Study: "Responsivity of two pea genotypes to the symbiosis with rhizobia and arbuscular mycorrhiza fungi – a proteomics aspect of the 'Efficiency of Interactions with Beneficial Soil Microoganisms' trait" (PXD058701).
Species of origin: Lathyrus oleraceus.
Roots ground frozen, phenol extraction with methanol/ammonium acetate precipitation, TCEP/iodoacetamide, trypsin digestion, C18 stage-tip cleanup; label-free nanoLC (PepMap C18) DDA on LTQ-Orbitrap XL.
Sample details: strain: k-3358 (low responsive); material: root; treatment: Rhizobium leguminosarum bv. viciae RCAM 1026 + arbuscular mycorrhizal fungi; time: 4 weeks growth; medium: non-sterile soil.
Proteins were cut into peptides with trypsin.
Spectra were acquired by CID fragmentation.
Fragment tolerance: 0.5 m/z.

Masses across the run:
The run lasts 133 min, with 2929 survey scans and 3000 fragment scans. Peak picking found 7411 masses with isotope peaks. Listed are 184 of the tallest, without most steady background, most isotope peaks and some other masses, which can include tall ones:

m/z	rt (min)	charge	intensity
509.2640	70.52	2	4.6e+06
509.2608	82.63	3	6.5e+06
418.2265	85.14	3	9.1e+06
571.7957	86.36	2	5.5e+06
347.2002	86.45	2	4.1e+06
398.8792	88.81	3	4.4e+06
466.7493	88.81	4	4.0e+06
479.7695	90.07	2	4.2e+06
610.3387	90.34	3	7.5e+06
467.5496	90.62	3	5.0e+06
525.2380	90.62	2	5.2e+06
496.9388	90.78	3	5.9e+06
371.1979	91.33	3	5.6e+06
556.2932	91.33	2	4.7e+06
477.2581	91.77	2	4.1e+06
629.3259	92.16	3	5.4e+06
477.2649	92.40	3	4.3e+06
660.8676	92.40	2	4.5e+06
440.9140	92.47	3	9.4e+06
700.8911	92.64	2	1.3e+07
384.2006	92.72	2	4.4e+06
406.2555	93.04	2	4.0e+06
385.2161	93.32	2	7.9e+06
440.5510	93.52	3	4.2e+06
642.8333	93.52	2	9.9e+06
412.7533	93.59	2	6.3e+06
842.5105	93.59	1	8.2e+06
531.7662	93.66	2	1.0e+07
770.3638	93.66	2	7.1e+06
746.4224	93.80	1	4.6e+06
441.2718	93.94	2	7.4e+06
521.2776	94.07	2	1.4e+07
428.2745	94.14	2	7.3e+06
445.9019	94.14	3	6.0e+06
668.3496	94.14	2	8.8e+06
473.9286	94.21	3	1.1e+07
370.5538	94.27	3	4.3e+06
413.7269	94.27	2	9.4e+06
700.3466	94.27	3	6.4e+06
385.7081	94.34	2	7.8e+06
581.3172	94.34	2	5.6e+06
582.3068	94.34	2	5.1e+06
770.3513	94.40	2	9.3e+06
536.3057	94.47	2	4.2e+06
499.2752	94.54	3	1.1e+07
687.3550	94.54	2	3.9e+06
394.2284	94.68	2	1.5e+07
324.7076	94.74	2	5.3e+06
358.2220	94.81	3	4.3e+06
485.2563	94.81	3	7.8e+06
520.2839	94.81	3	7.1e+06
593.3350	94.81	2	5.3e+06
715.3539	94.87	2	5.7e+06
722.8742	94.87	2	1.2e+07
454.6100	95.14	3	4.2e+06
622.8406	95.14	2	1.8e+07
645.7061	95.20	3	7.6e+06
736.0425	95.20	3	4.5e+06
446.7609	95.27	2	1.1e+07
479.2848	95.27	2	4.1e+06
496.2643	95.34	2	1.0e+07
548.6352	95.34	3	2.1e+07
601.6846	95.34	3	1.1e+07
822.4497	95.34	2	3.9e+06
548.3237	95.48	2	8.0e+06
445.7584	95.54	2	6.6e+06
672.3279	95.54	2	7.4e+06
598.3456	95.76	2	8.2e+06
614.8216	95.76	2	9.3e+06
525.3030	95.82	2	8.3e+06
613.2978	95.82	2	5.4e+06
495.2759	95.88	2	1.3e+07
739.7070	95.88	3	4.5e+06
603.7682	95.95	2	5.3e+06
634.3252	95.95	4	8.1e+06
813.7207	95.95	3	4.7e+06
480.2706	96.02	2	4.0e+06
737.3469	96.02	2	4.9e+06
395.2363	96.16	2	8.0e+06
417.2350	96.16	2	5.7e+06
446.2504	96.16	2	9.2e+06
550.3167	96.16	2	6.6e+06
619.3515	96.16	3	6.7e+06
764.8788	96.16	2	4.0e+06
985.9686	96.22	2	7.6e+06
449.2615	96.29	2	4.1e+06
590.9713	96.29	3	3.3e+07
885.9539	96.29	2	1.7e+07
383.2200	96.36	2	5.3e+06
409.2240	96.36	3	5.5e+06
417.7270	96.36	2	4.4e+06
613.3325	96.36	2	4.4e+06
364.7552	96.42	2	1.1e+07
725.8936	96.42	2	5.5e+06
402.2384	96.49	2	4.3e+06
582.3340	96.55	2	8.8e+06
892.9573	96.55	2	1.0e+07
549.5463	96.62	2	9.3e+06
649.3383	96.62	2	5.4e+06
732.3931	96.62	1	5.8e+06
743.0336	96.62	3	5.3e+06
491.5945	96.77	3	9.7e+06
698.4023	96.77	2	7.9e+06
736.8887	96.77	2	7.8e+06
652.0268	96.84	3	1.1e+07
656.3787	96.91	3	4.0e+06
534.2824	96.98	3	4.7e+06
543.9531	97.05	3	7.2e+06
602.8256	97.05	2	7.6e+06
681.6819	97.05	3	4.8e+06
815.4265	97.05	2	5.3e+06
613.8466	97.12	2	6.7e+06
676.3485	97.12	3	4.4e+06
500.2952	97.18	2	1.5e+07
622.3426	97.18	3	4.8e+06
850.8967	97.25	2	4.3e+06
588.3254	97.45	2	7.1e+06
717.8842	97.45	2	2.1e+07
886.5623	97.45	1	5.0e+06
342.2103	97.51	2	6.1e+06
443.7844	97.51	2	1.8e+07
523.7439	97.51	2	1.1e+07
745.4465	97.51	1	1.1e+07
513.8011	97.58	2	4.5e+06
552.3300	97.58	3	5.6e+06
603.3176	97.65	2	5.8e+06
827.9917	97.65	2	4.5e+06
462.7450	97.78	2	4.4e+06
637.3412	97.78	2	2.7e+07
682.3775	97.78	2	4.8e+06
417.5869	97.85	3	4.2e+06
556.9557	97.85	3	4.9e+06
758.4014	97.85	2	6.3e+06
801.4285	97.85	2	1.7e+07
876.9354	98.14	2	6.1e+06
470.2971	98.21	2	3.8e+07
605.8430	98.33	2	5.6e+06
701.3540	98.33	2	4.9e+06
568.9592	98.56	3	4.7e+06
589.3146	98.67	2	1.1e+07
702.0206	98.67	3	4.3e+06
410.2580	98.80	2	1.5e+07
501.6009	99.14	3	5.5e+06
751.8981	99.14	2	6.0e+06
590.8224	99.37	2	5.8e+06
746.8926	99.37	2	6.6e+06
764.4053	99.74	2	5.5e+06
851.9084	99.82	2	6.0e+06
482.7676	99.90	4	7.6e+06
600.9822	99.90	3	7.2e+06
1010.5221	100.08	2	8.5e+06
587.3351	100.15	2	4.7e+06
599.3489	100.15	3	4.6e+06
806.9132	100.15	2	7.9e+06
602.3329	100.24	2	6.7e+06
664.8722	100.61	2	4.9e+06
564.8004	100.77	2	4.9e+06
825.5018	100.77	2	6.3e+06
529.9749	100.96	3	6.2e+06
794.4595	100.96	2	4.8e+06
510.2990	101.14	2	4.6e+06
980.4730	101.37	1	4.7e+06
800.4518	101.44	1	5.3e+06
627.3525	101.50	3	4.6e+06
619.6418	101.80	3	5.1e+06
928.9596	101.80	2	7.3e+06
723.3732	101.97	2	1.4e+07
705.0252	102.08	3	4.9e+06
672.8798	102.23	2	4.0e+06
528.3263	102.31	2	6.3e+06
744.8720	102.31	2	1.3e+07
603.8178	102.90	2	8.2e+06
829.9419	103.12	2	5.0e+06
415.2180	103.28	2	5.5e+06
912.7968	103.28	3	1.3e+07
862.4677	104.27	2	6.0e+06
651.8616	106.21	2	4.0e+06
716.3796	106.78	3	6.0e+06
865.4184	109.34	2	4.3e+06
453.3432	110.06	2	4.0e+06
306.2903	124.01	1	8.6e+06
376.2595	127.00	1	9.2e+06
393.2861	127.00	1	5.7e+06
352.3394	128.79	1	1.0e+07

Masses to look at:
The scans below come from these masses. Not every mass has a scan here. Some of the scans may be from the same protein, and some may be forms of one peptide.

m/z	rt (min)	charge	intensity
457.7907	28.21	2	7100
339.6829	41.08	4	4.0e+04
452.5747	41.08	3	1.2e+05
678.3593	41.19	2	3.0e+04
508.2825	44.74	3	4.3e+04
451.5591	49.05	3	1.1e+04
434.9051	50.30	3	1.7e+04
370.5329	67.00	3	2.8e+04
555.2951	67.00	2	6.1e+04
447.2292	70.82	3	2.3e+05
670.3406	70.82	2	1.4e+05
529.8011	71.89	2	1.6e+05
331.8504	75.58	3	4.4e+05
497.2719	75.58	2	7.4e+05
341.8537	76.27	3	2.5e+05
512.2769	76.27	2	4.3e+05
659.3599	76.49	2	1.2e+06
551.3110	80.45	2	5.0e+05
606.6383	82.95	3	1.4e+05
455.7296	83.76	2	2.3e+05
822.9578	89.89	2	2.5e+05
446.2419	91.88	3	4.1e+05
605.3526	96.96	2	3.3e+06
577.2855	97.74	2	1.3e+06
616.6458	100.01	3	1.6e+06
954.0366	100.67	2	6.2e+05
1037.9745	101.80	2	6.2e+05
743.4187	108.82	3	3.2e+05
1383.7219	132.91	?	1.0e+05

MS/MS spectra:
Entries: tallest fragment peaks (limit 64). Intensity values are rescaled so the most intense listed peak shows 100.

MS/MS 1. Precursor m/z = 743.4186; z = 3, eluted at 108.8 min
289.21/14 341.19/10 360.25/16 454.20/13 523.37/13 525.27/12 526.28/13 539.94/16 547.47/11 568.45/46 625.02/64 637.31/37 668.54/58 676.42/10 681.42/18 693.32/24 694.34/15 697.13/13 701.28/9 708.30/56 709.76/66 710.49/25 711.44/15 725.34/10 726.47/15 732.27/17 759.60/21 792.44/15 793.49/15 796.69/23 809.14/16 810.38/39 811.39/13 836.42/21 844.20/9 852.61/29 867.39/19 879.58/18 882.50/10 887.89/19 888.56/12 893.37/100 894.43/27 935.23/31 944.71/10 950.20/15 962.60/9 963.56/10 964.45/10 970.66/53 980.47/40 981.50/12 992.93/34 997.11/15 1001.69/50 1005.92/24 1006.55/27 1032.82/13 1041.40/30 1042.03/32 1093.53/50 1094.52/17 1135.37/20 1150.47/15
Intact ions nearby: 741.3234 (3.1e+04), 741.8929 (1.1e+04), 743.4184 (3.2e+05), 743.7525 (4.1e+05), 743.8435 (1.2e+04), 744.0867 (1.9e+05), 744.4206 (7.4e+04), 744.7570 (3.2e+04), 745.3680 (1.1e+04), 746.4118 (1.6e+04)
Match: IINIASVVGLIGNAGQANYAAAK, probability 99%
Matched peaks:
y3	289.21
y4	360.25
y5	523.37
y6	637.31
y7	708.30
y8	836.42
y9	893.37
y11++	539.94
y12	1135.37
y12++	568.45
y13++	625.02
y14++	681.42
y15++	709.76
y16++	759.60
y17++	809.14
y18++	852.61
y19++	887.89
y20++	944.71
y21++	1001.69
b3	341.19
b4	454.20
b5	525.27
b8	810.38
b9	867.39
b10	980.47
b11	1093.53
b11++	547.47
b12	1150.47
b14++	668.54
b15++	697.13
b17++	796.69
b19++	935.23
b20++	970.66
b21++	1005.92
b22++	1042.03
b7-H2O	693.32
b8-H2O	792.44
b10-H2O	962.60
b10-NH3	963.56
b21-H2O++	997.11
b8 M+1	811.39
y9 M+1	894.43
b10 M+1	981.50
b11 M+1	1094.52

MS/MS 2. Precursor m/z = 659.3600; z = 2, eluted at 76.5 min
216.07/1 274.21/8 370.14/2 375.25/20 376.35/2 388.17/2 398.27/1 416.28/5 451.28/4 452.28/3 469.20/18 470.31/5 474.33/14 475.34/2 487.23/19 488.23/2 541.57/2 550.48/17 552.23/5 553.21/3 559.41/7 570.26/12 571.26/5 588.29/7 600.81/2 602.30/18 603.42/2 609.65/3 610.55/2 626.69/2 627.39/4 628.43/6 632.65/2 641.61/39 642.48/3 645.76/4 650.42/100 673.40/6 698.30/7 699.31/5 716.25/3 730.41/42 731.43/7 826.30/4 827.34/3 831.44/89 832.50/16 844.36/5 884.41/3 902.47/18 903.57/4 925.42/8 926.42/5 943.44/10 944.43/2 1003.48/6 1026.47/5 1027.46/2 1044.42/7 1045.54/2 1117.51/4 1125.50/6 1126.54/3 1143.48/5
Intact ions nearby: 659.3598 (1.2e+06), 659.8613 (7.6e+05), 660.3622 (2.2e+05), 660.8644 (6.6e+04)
Match: VTNTATGAQVTVR, probability 99%
Matched peaks:
y2	274.21
y3	375.25
y4	474.33
y5	602.30
y6	673.40
y7	730.41
y8	831.44
y9	902.47
y10	1003.48
y11	1117.51
y11++	559.41
b5	487.23
b6	588.29
b8	716.25
b9	844.36
b10	943.44
b11	1044.42
b12	1143.48
y9-H2O	884.41
y11-H2O++	550.48
b4-H2O	398.27
b5-H2O	469.20
b6-H2O	570.26
b7-H2O	627.39
b8-H2O	698.30
b9-H2O	826.30
b10-H2O	925.42
b11-H2O	1026.47
b12-H2O	1125.50
p-H2O++	650.42
y3 M+1	376.35
y4 M+1	475.34
b5 M+1	488.23
y5 M+1	603.42
y7 M+1	731.43
y8 M+1	832.50
y9 M+1	903.57
b10 M+1	944.43
b11 M+1	1045.54

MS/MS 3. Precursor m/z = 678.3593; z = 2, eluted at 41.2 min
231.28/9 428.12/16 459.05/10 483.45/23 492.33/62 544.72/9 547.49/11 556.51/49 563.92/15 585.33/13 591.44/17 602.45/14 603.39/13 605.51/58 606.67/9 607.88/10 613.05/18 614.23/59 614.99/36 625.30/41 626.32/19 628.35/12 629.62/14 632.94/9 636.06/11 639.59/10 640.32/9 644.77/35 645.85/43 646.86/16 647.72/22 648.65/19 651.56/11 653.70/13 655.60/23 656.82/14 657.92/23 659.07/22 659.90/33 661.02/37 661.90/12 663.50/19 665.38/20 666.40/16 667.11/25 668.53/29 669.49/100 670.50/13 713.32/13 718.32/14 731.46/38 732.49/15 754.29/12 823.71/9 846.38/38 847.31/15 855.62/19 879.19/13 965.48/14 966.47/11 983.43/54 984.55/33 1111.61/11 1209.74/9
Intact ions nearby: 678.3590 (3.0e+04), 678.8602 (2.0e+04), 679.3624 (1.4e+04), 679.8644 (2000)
Match: MIKHDEGRIEK, probability 99%
Matched peaks:
y5	602.45
y6	731.46
y7	846.38
y8	983.43
y9	1111.61
y9++	556.51
y10++	613.05
b5	625.30
b6	754.29
b10	1209.74
b10++	605.51
y5-NH3	585.33
y8-H2O	965.48
y8++ or b4-H2O	492.33
p-H2O++	669.49
b5 M+1	626.32
y6 M+1	732.49
y7 M+1	847.31
y8-H2O M+1	966.47
y8 M+1	984.55

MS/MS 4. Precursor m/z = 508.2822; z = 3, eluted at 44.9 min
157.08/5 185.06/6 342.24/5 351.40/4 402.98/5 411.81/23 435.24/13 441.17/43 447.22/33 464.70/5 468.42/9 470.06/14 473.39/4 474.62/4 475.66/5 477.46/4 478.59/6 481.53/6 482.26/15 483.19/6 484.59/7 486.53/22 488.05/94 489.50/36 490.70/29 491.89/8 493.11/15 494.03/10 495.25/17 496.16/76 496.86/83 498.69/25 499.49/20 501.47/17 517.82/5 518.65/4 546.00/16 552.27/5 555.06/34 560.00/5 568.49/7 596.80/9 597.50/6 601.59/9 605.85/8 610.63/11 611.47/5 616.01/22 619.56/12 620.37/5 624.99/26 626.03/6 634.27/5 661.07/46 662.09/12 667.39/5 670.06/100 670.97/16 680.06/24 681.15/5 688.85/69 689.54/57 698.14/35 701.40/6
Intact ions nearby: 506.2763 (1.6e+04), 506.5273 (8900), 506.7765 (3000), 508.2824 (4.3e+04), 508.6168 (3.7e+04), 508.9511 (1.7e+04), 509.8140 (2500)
Match: ALTEHRNPDTLKK, probability 99%
Matched peaks:
y4	489.50
y6	701.40
y6++	351.40
y8++	486.53
y9++	555.06
y10++	619.56
y11++	670.06
y11+++	447.22
b2	185.06
b5	552.27
b7++	411.81
b9++	517.82
b10++	568.49
b11++	624.99
b12++	688.85
y9-H2O++	546.00
b11-H2O++	616.01
b12-H2O++	680.06
a2	157.08

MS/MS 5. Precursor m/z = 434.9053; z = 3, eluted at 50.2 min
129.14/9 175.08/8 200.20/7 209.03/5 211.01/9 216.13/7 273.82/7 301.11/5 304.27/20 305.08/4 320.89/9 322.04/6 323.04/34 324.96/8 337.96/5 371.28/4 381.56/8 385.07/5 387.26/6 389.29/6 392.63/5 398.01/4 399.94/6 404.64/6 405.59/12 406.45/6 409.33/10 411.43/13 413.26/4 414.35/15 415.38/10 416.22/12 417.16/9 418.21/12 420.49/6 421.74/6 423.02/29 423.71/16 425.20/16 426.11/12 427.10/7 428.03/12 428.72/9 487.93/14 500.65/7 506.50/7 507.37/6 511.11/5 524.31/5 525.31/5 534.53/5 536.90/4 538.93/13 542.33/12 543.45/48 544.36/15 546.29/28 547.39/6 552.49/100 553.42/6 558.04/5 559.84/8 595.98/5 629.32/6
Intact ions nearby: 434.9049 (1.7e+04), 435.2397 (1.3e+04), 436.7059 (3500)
Match: AKENVSKLEER, probability 99%
Matched peaks:
y1	175.08
y2	304.27
y4	546.29
y8++	487.93
y9++	552.49
y10+++	411.43
b2	200.20
b5	542.33
b6	629.32
y3-NH3	416.22
y9-H2O++	543.45
b4-H2O	425.20
y4 M+1	547.39

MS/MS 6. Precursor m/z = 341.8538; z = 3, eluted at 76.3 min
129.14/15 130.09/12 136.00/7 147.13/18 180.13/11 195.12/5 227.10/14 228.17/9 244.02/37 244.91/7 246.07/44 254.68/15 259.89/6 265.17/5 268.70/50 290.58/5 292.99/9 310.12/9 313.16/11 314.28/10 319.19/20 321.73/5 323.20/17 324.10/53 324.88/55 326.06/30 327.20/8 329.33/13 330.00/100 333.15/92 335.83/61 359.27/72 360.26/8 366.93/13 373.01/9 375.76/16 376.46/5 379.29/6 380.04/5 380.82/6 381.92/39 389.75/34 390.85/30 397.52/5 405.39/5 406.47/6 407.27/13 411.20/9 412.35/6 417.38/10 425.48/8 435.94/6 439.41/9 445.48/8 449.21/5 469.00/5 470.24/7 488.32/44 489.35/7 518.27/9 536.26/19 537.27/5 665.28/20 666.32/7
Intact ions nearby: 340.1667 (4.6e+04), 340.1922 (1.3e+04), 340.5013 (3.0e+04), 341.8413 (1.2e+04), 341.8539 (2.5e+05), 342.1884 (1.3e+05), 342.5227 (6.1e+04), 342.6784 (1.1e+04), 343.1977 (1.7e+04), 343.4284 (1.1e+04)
Match: SRYEEIVK, probability 99%
Matched peaks:
y1	147.13
y2	246.07
y3	359.27
y3++	180.13
y4	488.32
y7++	469.00
y7+++	313.16
b3	407.27
b4	536.26
b4++	268.70
b5	665.28
b5++	333.15
b6++	389.75
b7++	439.41
y1-H2O	129.14
b2-NH3	227.10
b4-H2O	518.27
b5-H2O++	324.10
a3	379.29
p-H2O+++	335.83
imm. Y	136.00
y3 M+1	360.26
y4 M+1	489.35
b4 M+1	537.27
b5 M+1	666.32

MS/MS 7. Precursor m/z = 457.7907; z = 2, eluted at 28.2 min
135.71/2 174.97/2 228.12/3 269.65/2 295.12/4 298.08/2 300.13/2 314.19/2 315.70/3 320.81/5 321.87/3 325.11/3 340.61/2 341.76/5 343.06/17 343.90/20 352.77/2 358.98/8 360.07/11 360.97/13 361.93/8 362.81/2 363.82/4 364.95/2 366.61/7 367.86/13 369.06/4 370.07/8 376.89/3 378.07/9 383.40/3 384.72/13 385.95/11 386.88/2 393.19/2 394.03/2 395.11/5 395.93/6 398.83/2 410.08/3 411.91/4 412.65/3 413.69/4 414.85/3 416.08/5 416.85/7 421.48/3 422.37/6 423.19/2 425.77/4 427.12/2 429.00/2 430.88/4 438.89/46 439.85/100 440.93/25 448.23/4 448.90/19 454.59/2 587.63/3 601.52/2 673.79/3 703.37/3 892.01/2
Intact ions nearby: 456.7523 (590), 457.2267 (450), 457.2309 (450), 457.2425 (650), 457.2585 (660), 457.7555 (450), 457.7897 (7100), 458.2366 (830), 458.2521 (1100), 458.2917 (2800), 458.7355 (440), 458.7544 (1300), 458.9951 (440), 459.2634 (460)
Match: unidentified

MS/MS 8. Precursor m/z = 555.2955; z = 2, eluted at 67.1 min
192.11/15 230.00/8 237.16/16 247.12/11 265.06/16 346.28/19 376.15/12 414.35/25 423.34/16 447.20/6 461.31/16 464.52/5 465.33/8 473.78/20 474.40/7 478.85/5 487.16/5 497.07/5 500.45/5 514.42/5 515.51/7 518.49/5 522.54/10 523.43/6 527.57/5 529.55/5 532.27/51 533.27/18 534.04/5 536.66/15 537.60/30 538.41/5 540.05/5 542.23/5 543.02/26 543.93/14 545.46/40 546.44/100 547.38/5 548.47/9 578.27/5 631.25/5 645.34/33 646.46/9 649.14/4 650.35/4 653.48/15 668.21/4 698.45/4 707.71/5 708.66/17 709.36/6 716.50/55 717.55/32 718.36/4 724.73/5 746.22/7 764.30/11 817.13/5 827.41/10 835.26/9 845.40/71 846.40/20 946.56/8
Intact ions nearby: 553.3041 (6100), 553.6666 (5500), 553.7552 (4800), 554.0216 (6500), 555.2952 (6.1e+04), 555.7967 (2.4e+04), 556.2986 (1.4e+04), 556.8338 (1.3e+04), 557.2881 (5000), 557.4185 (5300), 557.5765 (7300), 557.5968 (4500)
Match: YTEALADAKK, probability 99%
Matched peaks:
y3	346.28
y4	461.31
y5	532.27
y6	645.34
y7	716.50
y8	845.40
y8++	423.34
b2	265.06
b5	578.27
b6	649.14
b7	764.30
b8	835.26
y7-H2O	698.45
y8-H2O	827.41
y8-H2O++	414.35
b2-H2O	247.12
b3-H2O	376.15
b4-H2O	447.20
b6-H2O	631.25
b7-H2O	746.22
a2	237.16
p-H2O++	546.44
y5 M+1	533.27
y6 M+1	646.46
y7 M+1	717.55
y8 M+1	846.40

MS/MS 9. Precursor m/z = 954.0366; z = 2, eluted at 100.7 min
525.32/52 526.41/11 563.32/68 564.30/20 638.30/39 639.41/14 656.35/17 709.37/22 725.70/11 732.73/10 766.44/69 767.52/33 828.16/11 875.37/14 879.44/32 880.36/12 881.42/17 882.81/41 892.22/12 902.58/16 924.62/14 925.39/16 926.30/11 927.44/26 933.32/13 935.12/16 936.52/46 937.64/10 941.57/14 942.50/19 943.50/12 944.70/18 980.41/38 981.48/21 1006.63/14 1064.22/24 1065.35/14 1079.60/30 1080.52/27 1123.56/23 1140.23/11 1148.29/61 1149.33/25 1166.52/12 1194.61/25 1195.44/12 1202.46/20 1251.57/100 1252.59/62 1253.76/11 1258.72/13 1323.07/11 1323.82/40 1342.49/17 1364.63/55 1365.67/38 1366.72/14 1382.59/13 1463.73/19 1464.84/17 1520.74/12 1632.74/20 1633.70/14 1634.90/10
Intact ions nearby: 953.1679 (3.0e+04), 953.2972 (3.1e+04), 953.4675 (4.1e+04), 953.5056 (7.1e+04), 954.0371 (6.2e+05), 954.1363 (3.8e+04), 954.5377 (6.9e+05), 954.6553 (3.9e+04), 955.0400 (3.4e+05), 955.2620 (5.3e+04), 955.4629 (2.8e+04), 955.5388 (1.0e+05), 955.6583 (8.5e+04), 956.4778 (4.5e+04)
Match: ASGEVVLGDVTLGAIHIQK, probability 99%
Matched peaks:
y4	525.32
y5	638.30
y6	709.37
y7	766.44
y8	879.44
y9	980.41
y10	1079.60
y11	1194.61
y12	1251.57
y13	1364.63
y14	1463.73
b7	656.35
b10	927.44
b15	1382.59
b17	1632.74
b12-H2O	1123.56
y4 M+1	526.41
y5 M+1	639.41
y7 M+1	767.52
y8 M+1	880.36
y9 M+1	981.48
y11 M+1	1195.44
y12 M+1	1252.59
y13 M+1	1365.67
y14 M+1	1464.84
b17 M+1	1633.70

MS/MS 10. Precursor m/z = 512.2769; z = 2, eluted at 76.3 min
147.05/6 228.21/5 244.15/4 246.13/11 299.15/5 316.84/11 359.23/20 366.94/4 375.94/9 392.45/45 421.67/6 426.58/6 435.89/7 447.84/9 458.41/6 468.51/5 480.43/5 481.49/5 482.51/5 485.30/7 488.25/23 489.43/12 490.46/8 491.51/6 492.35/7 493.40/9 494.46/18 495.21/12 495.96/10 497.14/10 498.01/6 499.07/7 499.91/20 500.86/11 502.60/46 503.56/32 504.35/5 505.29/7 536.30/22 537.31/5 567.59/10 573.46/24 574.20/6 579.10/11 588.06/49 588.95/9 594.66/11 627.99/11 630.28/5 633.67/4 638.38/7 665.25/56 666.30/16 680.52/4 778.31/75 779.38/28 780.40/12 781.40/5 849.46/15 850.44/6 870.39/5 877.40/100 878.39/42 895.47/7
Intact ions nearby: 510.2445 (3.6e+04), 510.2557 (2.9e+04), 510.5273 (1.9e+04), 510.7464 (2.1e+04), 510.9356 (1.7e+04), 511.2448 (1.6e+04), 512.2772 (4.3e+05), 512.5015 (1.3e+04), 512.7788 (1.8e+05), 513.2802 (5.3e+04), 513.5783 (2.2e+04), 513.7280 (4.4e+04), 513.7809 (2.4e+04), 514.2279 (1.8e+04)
Same neutral mass as scan 6, at another charge and at about the same time. Shared peaks include that scan's b4, b5, y1, y2, y3 and y4.
Match: SRYEEIVK, probability 98%
Matched peaks:
y1	147.05
y2	246.13
y3	359.23
y4	488.25
y6	780.40
b2	244.15
b4	536.30
b5	665.25
b6	778.31
b7	877.40
y2-H2O	228.21
a7	849.46
b4 M+1	537.31
b5 M+1	666.30
b6 M+1	779.38
y6 M+1	781.40
b7 M+1	878.39

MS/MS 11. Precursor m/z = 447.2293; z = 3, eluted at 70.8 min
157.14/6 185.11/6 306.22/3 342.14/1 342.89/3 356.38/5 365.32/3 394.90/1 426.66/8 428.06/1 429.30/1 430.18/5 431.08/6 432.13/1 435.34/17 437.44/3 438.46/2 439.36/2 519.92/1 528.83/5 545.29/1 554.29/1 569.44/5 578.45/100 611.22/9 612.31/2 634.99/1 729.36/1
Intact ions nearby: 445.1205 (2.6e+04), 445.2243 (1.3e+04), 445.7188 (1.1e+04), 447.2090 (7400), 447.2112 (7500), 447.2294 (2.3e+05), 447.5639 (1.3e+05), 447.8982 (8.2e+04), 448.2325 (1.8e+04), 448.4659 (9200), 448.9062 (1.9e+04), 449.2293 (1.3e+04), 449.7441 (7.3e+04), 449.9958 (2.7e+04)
Match: AIVKDTTGDYEK, probability 99%
Matched peaks:
y5	611.22
y9++	528.83
y10++	578.45
b2	185.11
b7	729.36
b7++	365.32
y10-H2O++	569.44
a2	157.14
y5 M+1	612.31

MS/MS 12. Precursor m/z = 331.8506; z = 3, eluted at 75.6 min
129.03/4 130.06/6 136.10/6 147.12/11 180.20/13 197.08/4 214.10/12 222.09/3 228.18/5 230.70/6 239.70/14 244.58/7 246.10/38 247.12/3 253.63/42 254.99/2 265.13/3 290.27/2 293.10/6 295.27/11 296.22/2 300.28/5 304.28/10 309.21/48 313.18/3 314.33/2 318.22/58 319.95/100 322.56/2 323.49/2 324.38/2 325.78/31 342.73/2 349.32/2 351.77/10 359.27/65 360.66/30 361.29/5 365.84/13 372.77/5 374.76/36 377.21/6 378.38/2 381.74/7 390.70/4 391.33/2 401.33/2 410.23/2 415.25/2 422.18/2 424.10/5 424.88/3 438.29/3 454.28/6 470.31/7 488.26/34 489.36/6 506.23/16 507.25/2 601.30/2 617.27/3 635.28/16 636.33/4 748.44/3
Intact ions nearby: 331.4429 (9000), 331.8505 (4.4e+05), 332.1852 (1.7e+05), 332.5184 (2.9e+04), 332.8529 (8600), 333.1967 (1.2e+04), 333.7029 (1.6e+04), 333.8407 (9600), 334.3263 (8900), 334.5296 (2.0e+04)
Match: GRYEEIVK, probability 99%
Matched peaks:
y1	147.12
y2	246.10
y3	359.27
y4	488.26
y5++	309.21
y6++	390.70
b2	214.10
b3	377.21
b4	506.23
b4++	253.63
b5	635.28
b5++	318.22
b6	748.44
b6++	374.76
y1-NH3	130.06
y2-H2O	228.18
y4-H2O	470.31
b2-NH3	197.08
b6-H2O++	365.84
y3++ or b3-H2O++	180.20
p-H2O+++	325.78
imm. Y	136.10
b3 M+1	378.38
y4 M+1	489.36
b4 M+1	507.25
b5 M+1	636.33

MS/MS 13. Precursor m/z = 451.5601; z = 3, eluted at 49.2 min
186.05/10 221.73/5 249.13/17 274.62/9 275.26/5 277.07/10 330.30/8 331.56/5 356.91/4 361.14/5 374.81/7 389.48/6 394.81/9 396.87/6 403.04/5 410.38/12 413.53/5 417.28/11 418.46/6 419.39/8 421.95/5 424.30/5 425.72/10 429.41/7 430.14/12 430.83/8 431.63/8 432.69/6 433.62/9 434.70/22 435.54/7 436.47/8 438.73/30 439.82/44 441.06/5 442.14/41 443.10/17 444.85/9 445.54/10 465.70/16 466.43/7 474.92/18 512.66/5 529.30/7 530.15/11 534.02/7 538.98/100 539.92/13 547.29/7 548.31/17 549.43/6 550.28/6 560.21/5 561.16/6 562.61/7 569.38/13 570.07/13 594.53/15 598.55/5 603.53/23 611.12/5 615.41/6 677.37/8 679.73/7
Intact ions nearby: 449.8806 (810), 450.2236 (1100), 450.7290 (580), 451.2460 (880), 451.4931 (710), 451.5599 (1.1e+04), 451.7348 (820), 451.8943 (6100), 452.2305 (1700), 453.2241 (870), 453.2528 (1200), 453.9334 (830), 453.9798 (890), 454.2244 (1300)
Match: FEKEAAEMNKR, probability 99%
Matched peaks:
y3	417.28
y4	548.31
y4++	274.62
y5	677.37
y6++	374.81
y7++	410.38
y8++	474.92
y9++	538.98
y10++	603.53
b2	277.07
a2	249.13
y4 M+1	549.43

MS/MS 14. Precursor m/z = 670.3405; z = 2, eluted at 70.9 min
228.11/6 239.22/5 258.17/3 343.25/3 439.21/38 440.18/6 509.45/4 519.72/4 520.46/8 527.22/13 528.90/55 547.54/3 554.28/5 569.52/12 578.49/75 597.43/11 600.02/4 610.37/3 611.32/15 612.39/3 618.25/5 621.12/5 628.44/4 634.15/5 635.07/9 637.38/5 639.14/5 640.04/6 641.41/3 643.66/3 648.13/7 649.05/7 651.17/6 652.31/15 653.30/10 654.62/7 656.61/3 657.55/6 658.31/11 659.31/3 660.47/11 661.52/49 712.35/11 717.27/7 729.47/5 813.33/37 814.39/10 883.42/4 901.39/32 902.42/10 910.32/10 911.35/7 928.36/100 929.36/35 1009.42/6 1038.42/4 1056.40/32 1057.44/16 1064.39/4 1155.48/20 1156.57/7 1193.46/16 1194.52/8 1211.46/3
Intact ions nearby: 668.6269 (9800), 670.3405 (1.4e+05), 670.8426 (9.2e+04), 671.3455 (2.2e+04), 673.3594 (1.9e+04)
The same neutral mass as scan 11, in a different charge state and at about the same time. Shared peaks include that scan's b7, y9++ and y10++.
Match: AIVKDTTGDYEK, probability 99%
Matched peaks:
y3	439.21
y4	554.28
y7	813.33
y8	928.36
y9	1056.40
y9++	528.90
y10	1155.48
y10++	578.49
y11++	635.07
b5	527.22
b6	628.44
b7	729.47
b9	901.39
b10	1064.39
b11	1193.46
b11++	597.43
y2-H2O	258.17
y8-H2O	910.32
y9-H2O	1038.42
b6-H2O	610.37
b9-H2O	883.42
y5 or b6-NH3	611.32
y6 or b7-NH3	712.35
p-H2O++	661.52
y3 M+1	440.18
y7 M+1	814.39
b9 M+1	902.42
y8 M+1	929.36
y9 M+1	1057.44
y10 M+1	1156.57
b11 M+1	1194.52

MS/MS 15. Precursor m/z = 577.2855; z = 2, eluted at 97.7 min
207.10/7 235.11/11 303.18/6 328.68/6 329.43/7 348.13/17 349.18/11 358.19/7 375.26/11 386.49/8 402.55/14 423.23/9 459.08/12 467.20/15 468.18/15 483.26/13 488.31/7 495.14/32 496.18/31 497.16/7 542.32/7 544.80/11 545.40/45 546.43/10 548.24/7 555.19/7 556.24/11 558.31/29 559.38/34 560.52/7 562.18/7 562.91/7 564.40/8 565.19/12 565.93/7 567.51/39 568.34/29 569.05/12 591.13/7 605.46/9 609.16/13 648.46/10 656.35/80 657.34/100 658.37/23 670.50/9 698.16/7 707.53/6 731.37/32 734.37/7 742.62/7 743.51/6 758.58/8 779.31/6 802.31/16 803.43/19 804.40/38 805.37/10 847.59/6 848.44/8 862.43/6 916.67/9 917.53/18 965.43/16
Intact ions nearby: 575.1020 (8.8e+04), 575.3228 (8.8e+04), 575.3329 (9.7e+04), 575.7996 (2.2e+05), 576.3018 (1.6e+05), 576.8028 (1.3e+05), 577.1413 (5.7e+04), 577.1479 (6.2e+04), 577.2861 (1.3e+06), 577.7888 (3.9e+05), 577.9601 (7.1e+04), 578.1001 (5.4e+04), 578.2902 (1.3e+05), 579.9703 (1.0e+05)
Match: STYAWGLEAR, probability 99%
Matched peaks:
y3	375.26
y4	488.31
y5	545.40
y6	731.37
y7	802.31
y8	965.43
y8++	483.26
b4	423.23
b5	609.16
b7	779.31
y3-NH3	358.19
b5-H2O	591.13
p-NH3++	569.05
y5 M+1	546.43

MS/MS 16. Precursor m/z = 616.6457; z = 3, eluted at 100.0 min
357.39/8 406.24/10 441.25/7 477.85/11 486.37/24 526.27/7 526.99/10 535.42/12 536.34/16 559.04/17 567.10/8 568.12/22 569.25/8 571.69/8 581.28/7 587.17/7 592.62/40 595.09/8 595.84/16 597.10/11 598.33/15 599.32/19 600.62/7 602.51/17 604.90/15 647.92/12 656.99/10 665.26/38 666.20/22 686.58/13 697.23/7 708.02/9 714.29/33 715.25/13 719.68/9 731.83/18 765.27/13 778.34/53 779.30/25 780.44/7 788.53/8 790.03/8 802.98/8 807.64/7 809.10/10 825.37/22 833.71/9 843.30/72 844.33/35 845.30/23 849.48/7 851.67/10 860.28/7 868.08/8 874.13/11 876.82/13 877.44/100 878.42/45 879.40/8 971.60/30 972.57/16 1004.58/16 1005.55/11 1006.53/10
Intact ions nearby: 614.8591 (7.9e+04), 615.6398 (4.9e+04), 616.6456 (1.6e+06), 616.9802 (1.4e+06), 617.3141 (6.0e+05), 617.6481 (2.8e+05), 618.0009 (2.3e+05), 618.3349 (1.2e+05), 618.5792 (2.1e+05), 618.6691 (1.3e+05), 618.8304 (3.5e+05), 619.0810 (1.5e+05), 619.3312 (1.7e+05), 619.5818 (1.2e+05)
Compared with scan 6, this peptide measures about 824.38 Da heavier. Shared peaks include that scan's b5. Shifted by that mass, divided by the ion's charge: that scan's b7++ to 851.67 (b14++ here), y1 to 971.60 (y8 here), y3++ to 592.62 (y10++ here).
Match: SRYEEIVKEVSSYMK, probability 99%
Matched peaks:
y3	441.25
y6	714.29
y7	843.30
y8	971.60
y8++	486.37
y10++	592.62
y11++	656.99
y13++	802.98
b5	665.26
b6	778.34
b7	877.44
b14++	851.67
y6-NH3	697.23
b9++ or b14+++	568.12
y6 M+1	715.25
b6 M+1	779.30
y7 M+1	844.33
b7 M+1	878.42
y8 M+1	972.57

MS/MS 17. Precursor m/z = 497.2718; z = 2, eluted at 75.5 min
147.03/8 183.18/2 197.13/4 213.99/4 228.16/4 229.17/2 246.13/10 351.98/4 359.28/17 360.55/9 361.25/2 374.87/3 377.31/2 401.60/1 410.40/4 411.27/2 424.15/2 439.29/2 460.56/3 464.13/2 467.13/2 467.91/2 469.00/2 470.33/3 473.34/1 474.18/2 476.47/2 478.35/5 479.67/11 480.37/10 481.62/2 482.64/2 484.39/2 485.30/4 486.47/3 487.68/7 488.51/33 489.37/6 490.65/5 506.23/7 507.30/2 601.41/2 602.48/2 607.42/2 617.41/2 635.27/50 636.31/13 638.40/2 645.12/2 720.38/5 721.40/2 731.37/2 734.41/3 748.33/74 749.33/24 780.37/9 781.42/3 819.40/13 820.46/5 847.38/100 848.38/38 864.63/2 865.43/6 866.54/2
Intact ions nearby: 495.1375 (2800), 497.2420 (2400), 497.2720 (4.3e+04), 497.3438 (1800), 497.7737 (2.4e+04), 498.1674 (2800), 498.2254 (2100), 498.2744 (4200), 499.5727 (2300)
The same neutral mass as scan 12, at another charge and at about the same time. The peaks in common include that scan's b2, b4, b5, b6, y1, y2 and y3.
Match: GRYEEIVK, probability 99%
Matched peaks:
y1	147.03
y2	246.13
y3	359.28
y5	617.41
y6	780.37
b2	213.99
b4	506.23
b5	635.27
b6	748.33
b7	847.38
y2-H2O	228.16
y4-H2O	470.33
b2-NH3	197.13
a6	720.38
a7	819.40
p-H2O++	488.51
b4 M+1	507.30
b5 M+1	636.31
b6 M+1	749.33
y6 M+1	781.42
b7 M+1	848.38

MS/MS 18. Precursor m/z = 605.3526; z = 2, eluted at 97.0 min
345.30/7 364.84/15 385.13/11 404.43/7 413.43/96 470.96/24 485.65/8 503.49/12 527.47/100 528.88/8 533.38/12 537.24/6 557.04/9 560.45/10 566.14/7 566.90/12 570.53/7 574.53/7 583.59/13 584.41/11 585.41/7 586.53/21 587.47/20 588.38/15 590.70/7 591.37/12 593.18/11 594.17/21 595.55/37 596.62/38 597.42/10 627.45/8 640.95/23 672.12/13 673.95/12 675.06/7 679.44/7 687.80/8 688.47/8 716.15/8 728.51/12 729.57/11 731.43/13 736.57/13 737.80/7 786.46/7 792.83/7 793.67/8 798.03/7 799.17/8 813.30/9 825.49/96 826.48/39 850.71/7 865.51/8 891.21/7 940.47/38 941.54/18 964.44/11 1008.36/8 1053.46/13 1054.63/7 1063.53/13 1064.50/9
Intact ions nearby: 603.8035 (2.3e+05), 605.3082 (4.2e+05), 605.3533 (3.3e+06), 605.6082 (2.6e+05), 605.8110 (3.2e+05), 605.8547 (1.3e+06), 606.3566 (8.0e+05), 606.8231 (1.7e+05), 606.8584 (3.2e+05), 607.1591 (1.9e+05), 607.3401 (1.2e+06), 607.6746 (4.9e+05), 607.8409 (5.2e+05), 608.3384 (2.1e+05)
Match: GVIDPHFVVVK, probability 99%
Matched peaks:
y3	345.30
y5	591.37
y6	728.51
y6++	364.84
y7	825.49
y7++	413.43
y8	940.47
y8++	470.96
y9	1053.46
y9++	527.47
b4	385.13
b8	865.51
b9	964.44
b10	1063.53
p-H2O++	596.62
y7 M+1	826.48
y8 M+1	941.54
y9 M+1	1054.63
b10 M+1	1064.50

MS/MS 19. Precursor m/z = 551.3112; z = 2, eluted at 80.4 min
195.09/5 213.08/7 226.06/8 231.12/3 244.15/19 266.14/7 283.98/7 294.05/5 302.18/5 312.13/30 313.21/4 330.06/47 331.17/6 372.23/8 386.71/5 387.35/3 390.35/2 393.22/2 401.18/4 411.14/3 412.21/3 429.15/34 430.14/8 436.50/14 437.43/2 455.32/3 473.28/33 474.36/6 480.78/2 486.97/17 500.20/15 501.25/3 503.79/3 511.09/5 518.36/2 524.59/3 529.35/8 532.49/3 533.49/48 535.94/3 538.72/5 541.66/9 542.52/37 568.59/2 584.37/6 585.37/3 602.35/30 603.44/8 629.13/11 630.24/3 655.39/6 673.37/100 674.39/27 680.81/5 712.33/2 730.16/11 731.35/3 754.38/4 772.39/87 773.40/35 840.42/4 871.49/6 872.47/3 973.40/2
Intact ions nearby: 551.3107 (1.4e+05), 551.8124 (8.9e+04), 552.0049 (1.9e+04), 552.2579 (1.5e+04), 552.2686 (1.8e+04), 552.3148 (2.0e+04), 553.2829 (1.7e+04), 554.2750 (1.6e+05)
Match: (ac)-STVVAETKPK, probability 99%
Matched peaks:
y2	244.15
y3	372.23
y4	473.28
y5	602.35
y6	673.37
y7	772.39
y7++	386.71
y8	871.49
y8++	436.50
y9++	486.97
b2	231.12
b3	330.06
b4	429.15
b5	500.20
b6	629.13
b7	730.16
y2-H2O	226.06
y4-H2O	455.32
y5-H2O	584.37
y6-H2O	655.39
y7-H2O	754.38
b2-H2O	213.08
b3-H2O	312.13
b4-H2O	411.14
b7-H2O	712.33
b8-H2O	840.42
a3	302.18
a4	401.18
p-H2O++	542.52
b4 M+1	430.14
y4 M+1	474.36
b5 M+1	501.25
y5-H2O M+1	585.37
y5 M+1	603.44
b6 M+1	630.24
y6 M+1	674.39
b7 M+1	731.35
y7 M+1	773.40
y8 M+1	872.47

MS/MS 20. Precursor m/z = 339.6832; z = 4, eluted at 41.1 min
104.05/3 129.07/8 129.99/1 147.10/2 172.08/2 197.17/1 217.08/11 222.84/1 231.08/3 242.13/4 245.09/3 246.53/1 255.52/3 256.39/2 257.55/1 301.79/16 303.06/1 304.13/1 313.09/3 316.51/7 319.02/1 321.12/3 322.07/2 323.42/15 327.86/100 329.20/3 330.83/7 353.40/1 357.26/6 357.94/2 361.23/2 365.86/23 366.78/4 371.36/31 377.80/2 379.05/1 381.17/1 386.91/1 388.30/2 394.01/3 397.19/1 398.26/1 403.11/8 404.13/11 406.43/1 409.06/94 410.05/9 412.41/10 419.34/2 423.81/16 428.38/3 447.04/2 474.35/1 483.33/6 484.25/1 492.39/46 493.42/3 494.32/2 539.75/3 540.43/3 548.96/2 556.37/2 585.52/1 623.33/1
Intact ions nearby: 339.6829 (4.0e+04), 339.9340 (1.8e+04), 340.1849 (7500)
Match: MIKHDEGRIEK, probability 99%
Matched peaks:
y5++	301.79
y7++	423.81
y8++	492.39
y9++	556.37
y9+++	371.36
y10+++	409.06
b2	245.09
b5++	313.09
b6++	377.80
b8+++	323.42
b10+++	404.13
y1-H2O	129.07
y10-H2O+++	403.11
a2	217.08

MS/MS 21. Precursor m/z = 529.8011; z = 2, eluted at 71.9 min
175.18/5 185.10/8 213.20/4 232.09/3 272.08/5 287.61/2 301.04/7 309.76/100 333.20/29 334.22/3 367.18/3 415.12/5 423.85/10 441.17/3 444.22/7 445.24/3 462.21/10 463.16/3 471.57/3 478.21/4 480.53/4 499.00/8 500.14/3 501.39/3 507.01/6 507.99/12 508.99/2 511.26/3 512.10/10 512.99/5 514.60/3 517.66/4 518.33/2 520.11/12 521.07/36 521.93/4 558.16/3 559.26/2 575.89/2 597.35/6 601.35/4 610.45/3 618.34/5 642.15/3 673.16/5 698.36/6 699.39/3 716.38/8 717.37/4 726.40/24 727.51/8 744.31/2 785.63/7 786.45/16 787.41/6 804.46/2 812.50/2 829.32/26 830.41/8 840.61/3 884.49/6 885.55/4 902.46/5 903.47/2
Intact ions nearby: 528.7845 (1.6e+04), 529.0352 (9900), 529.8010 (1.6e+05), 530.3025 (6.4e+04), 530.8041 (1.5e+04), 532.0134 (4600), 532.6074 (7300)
Match: VILDRETGR, probability 99%
Matched peaks:
y1	175.18
y2	232.09
y3	333.20
y4	462.21
y5	618.34
y5++	309.76
y7++	423.85
b2	213.20
b4	441.17
b5	597.35
b6	726.40
b8	884.49
y4-H2O	444.22
y5-NH3	601.35
y6-NH3	716.38
y7-NH3	829.32
a2	185.10
p-H2O++	521.07
y4 M+1	463.16
y6-NH3 M+1	717.37
b6 M+1	727.51
y7-NH3 M+1	830.41
b8 M+1	885.55

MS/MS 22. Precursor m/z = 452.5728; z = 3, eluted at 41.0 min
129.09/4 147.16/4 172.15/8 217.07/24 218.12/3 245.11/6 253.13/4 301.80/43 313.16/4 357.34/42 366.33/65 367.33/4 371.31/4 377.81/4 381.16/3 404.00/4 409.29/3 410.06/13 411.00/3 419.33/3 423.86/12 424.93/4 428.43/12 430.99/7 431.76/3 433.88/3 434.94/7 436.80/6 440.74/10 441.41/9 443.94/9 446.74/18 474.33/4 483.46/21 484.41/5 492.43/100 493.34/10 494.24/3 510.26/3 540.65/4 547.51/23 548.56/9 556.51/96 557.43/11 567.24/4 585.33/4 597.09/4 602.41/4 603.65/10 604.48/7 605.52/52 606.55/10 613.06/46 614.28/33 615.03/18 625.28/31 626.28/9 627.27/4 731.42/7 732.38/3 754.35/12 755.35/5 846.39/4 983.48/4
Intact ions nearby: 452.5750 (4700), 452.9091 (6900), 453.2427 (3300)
The same neutral mass as scan 20, in a different charge state and at about the same time. Shared peaks include that scan's b2, b5++, b6++, y5++, y7++, y8++ and y9++.
Match: MIKHDEGRIEK, probability 90%
Matched peaks:
y1	147.16
y5	602.41
y5++	301.80
y6	731.42
y6++	366.33
y7	846.39
y7++	423.86
y8	983.48
y8++	492.43
y9++	556.51
y10++	613.06
b2	245.11
b4	510.26
b5	625.28
b5++	313.16
b6	754.35
b6++	377.81
b10++	605.52
y1-H2O	129.09
y6-H2O++	357.34
y8-H2O++	483.46
y9-H2O++	547.51
a2	217.07
p-H2O+++	446.74
b5 M+1	626.28
y6 M+1	732.38
b6 M+1	755.35

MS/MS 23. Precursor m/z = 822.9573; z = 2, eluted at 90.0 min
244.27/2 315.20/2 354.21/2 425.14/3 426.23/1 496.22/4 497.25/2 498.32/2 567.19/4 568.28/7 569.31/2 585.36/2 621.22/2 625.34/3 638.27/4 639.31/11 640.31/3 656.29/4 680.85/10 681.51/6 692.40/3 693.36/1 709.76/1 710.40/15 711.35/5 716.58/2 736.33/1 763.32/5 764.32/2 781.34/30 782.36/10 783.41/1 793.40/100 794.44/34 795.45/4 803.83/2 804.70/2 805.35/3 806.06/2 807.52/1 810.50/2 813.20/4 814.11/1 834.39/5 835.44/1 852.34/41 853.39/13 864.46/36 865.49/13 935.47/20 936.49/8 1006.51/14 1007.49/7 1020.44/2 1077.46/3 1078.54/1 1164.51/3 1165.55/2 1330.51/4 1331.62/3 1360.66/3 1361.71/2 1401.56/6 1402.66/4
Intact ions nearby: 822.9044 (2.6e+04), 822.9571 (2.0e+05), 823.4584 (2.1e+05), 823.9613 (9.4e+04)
Match: no peptide assigned

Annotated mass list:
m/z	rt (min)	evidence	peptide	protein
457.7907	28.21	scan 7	unknown	-
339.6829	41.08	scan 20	MIKHDEGRIEK	AS1
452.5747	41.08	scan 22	MIKHDEGRIEK	AS1
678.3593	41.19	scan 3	MIKHDEGRIEK	AS1
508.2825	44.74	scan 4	ALTEHRNPDTLKK	Hsp70-Hsp90 organizing protein 2 (A0A9D4YIN8)
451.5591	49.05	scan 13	FEKEAAEMNKR	Elongation factor 1-alpha (A0A9D5BGT4)
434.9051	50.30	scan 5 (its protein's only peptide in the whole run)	AKENVSKLEER	asparagine--tRNA ligase (A0A9D4VGH7) (rests on one peptide)
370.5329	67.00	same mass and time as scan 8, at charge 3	YTEALADAKK	Hsp70-Hsp90 organizing protein 2 (A0A9D4YIN8)
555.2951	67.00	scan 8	YTEALADAKK	Hsp70-Hsp90 organizing protein 2 (A0A9D4YIN8)
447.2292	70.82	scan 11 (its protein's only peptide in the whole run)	AIVKDTTGDYEK	Annexin (A0A9D4YC37) (rests on one peptide)
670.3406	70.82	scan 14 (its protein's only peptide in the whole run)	AIVKDTTGDYEK	Annexin (A0A9D4YC37) (rests on one peptide)
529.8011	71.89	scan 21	VILDRETGR	RRM domain-containing protein (A0A9D5AC37)
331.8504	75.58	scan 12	GRYEEIVK	Elongation factor 1-alpha (A0A9D5BGT4)
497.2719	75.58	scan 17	GRYEEIVK	Elongation factor 1-alpha (A0A9D5BGT4)
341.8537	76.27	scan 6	SRYEEIVK	a variant or close relative of Elongation factor 1-alpha (A0A9D5BGT4)
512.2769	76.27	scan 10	SRYEEIVK	a variant or close relative of Elongation factor 1-alpha (A0A9D5BGT4)
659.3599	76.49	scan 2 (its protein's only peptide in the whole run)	VTNTATGAQVTVR	Barwin domain-containing protein (A0A9D5A5G9) (rests on one peptide)
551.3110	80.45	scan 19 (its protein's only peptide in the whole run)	(ac)-STVVAETKPK	Pyruvate kinase (A0A9D4VQ02) (rests on one peptide)
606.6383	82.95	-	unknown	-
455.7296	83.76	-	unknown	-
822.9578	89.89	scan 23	unknown	-
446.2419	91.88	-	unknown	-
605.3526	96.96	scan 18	GVIDPHFVVVK	Leghemoglobin Lb120-8 (Q9SAZ1)
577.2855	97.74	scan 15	STYAWGLEAR	AS1 (or a close relative)
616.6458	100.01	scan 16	SRYEEIVKEVSSYMK	a variant or close relative of Elongation factor 1-alpha (A0A9D5BGT4)
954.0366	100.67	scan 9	ASGEVVLGDVTLGAIHIQK	Leghemoglobin Lb120-8 (Q9SAZ1)
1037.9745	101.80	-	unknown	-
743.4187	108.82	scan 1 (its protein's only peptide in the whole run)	IINIASVVGLIGNAGQANYAAAK	3-oxoacyl-[acyl-carrier-protein] reductase (A0A9D5AFT2) (rests on one peptide)
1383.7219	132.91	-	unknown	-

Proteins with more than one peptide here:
- Scans 3, 15, 20 and 22: 2 peptides of Asparagine synthetase, nodule [glutamine-hydrolyzing] (AS1, P19251). These scans cover residues 387-396 and 417-427 of its 586 residues. 1 of the peptides could also come from a close relative.
- Scans 4 and 8: 2 peptides of Hsp70-Hsp90 organizing protein 2 (KIW84_025240, A0A9D4YIN8). These scans cover residues 52-61 and 357-369 of its 580 residues.
- Scans 6, 10, 12, 13, 16 and 17: 4 peptides of Elongation factor 1-alpha (KIW84_012118, A0A9D5BGT4) or of its close relatives.
- Scans 9 and 18: 2 peptides of Leghemoglobin Lb120-8 (Q9SAZ1). These scans cover residues 78-107 of its 146 residues.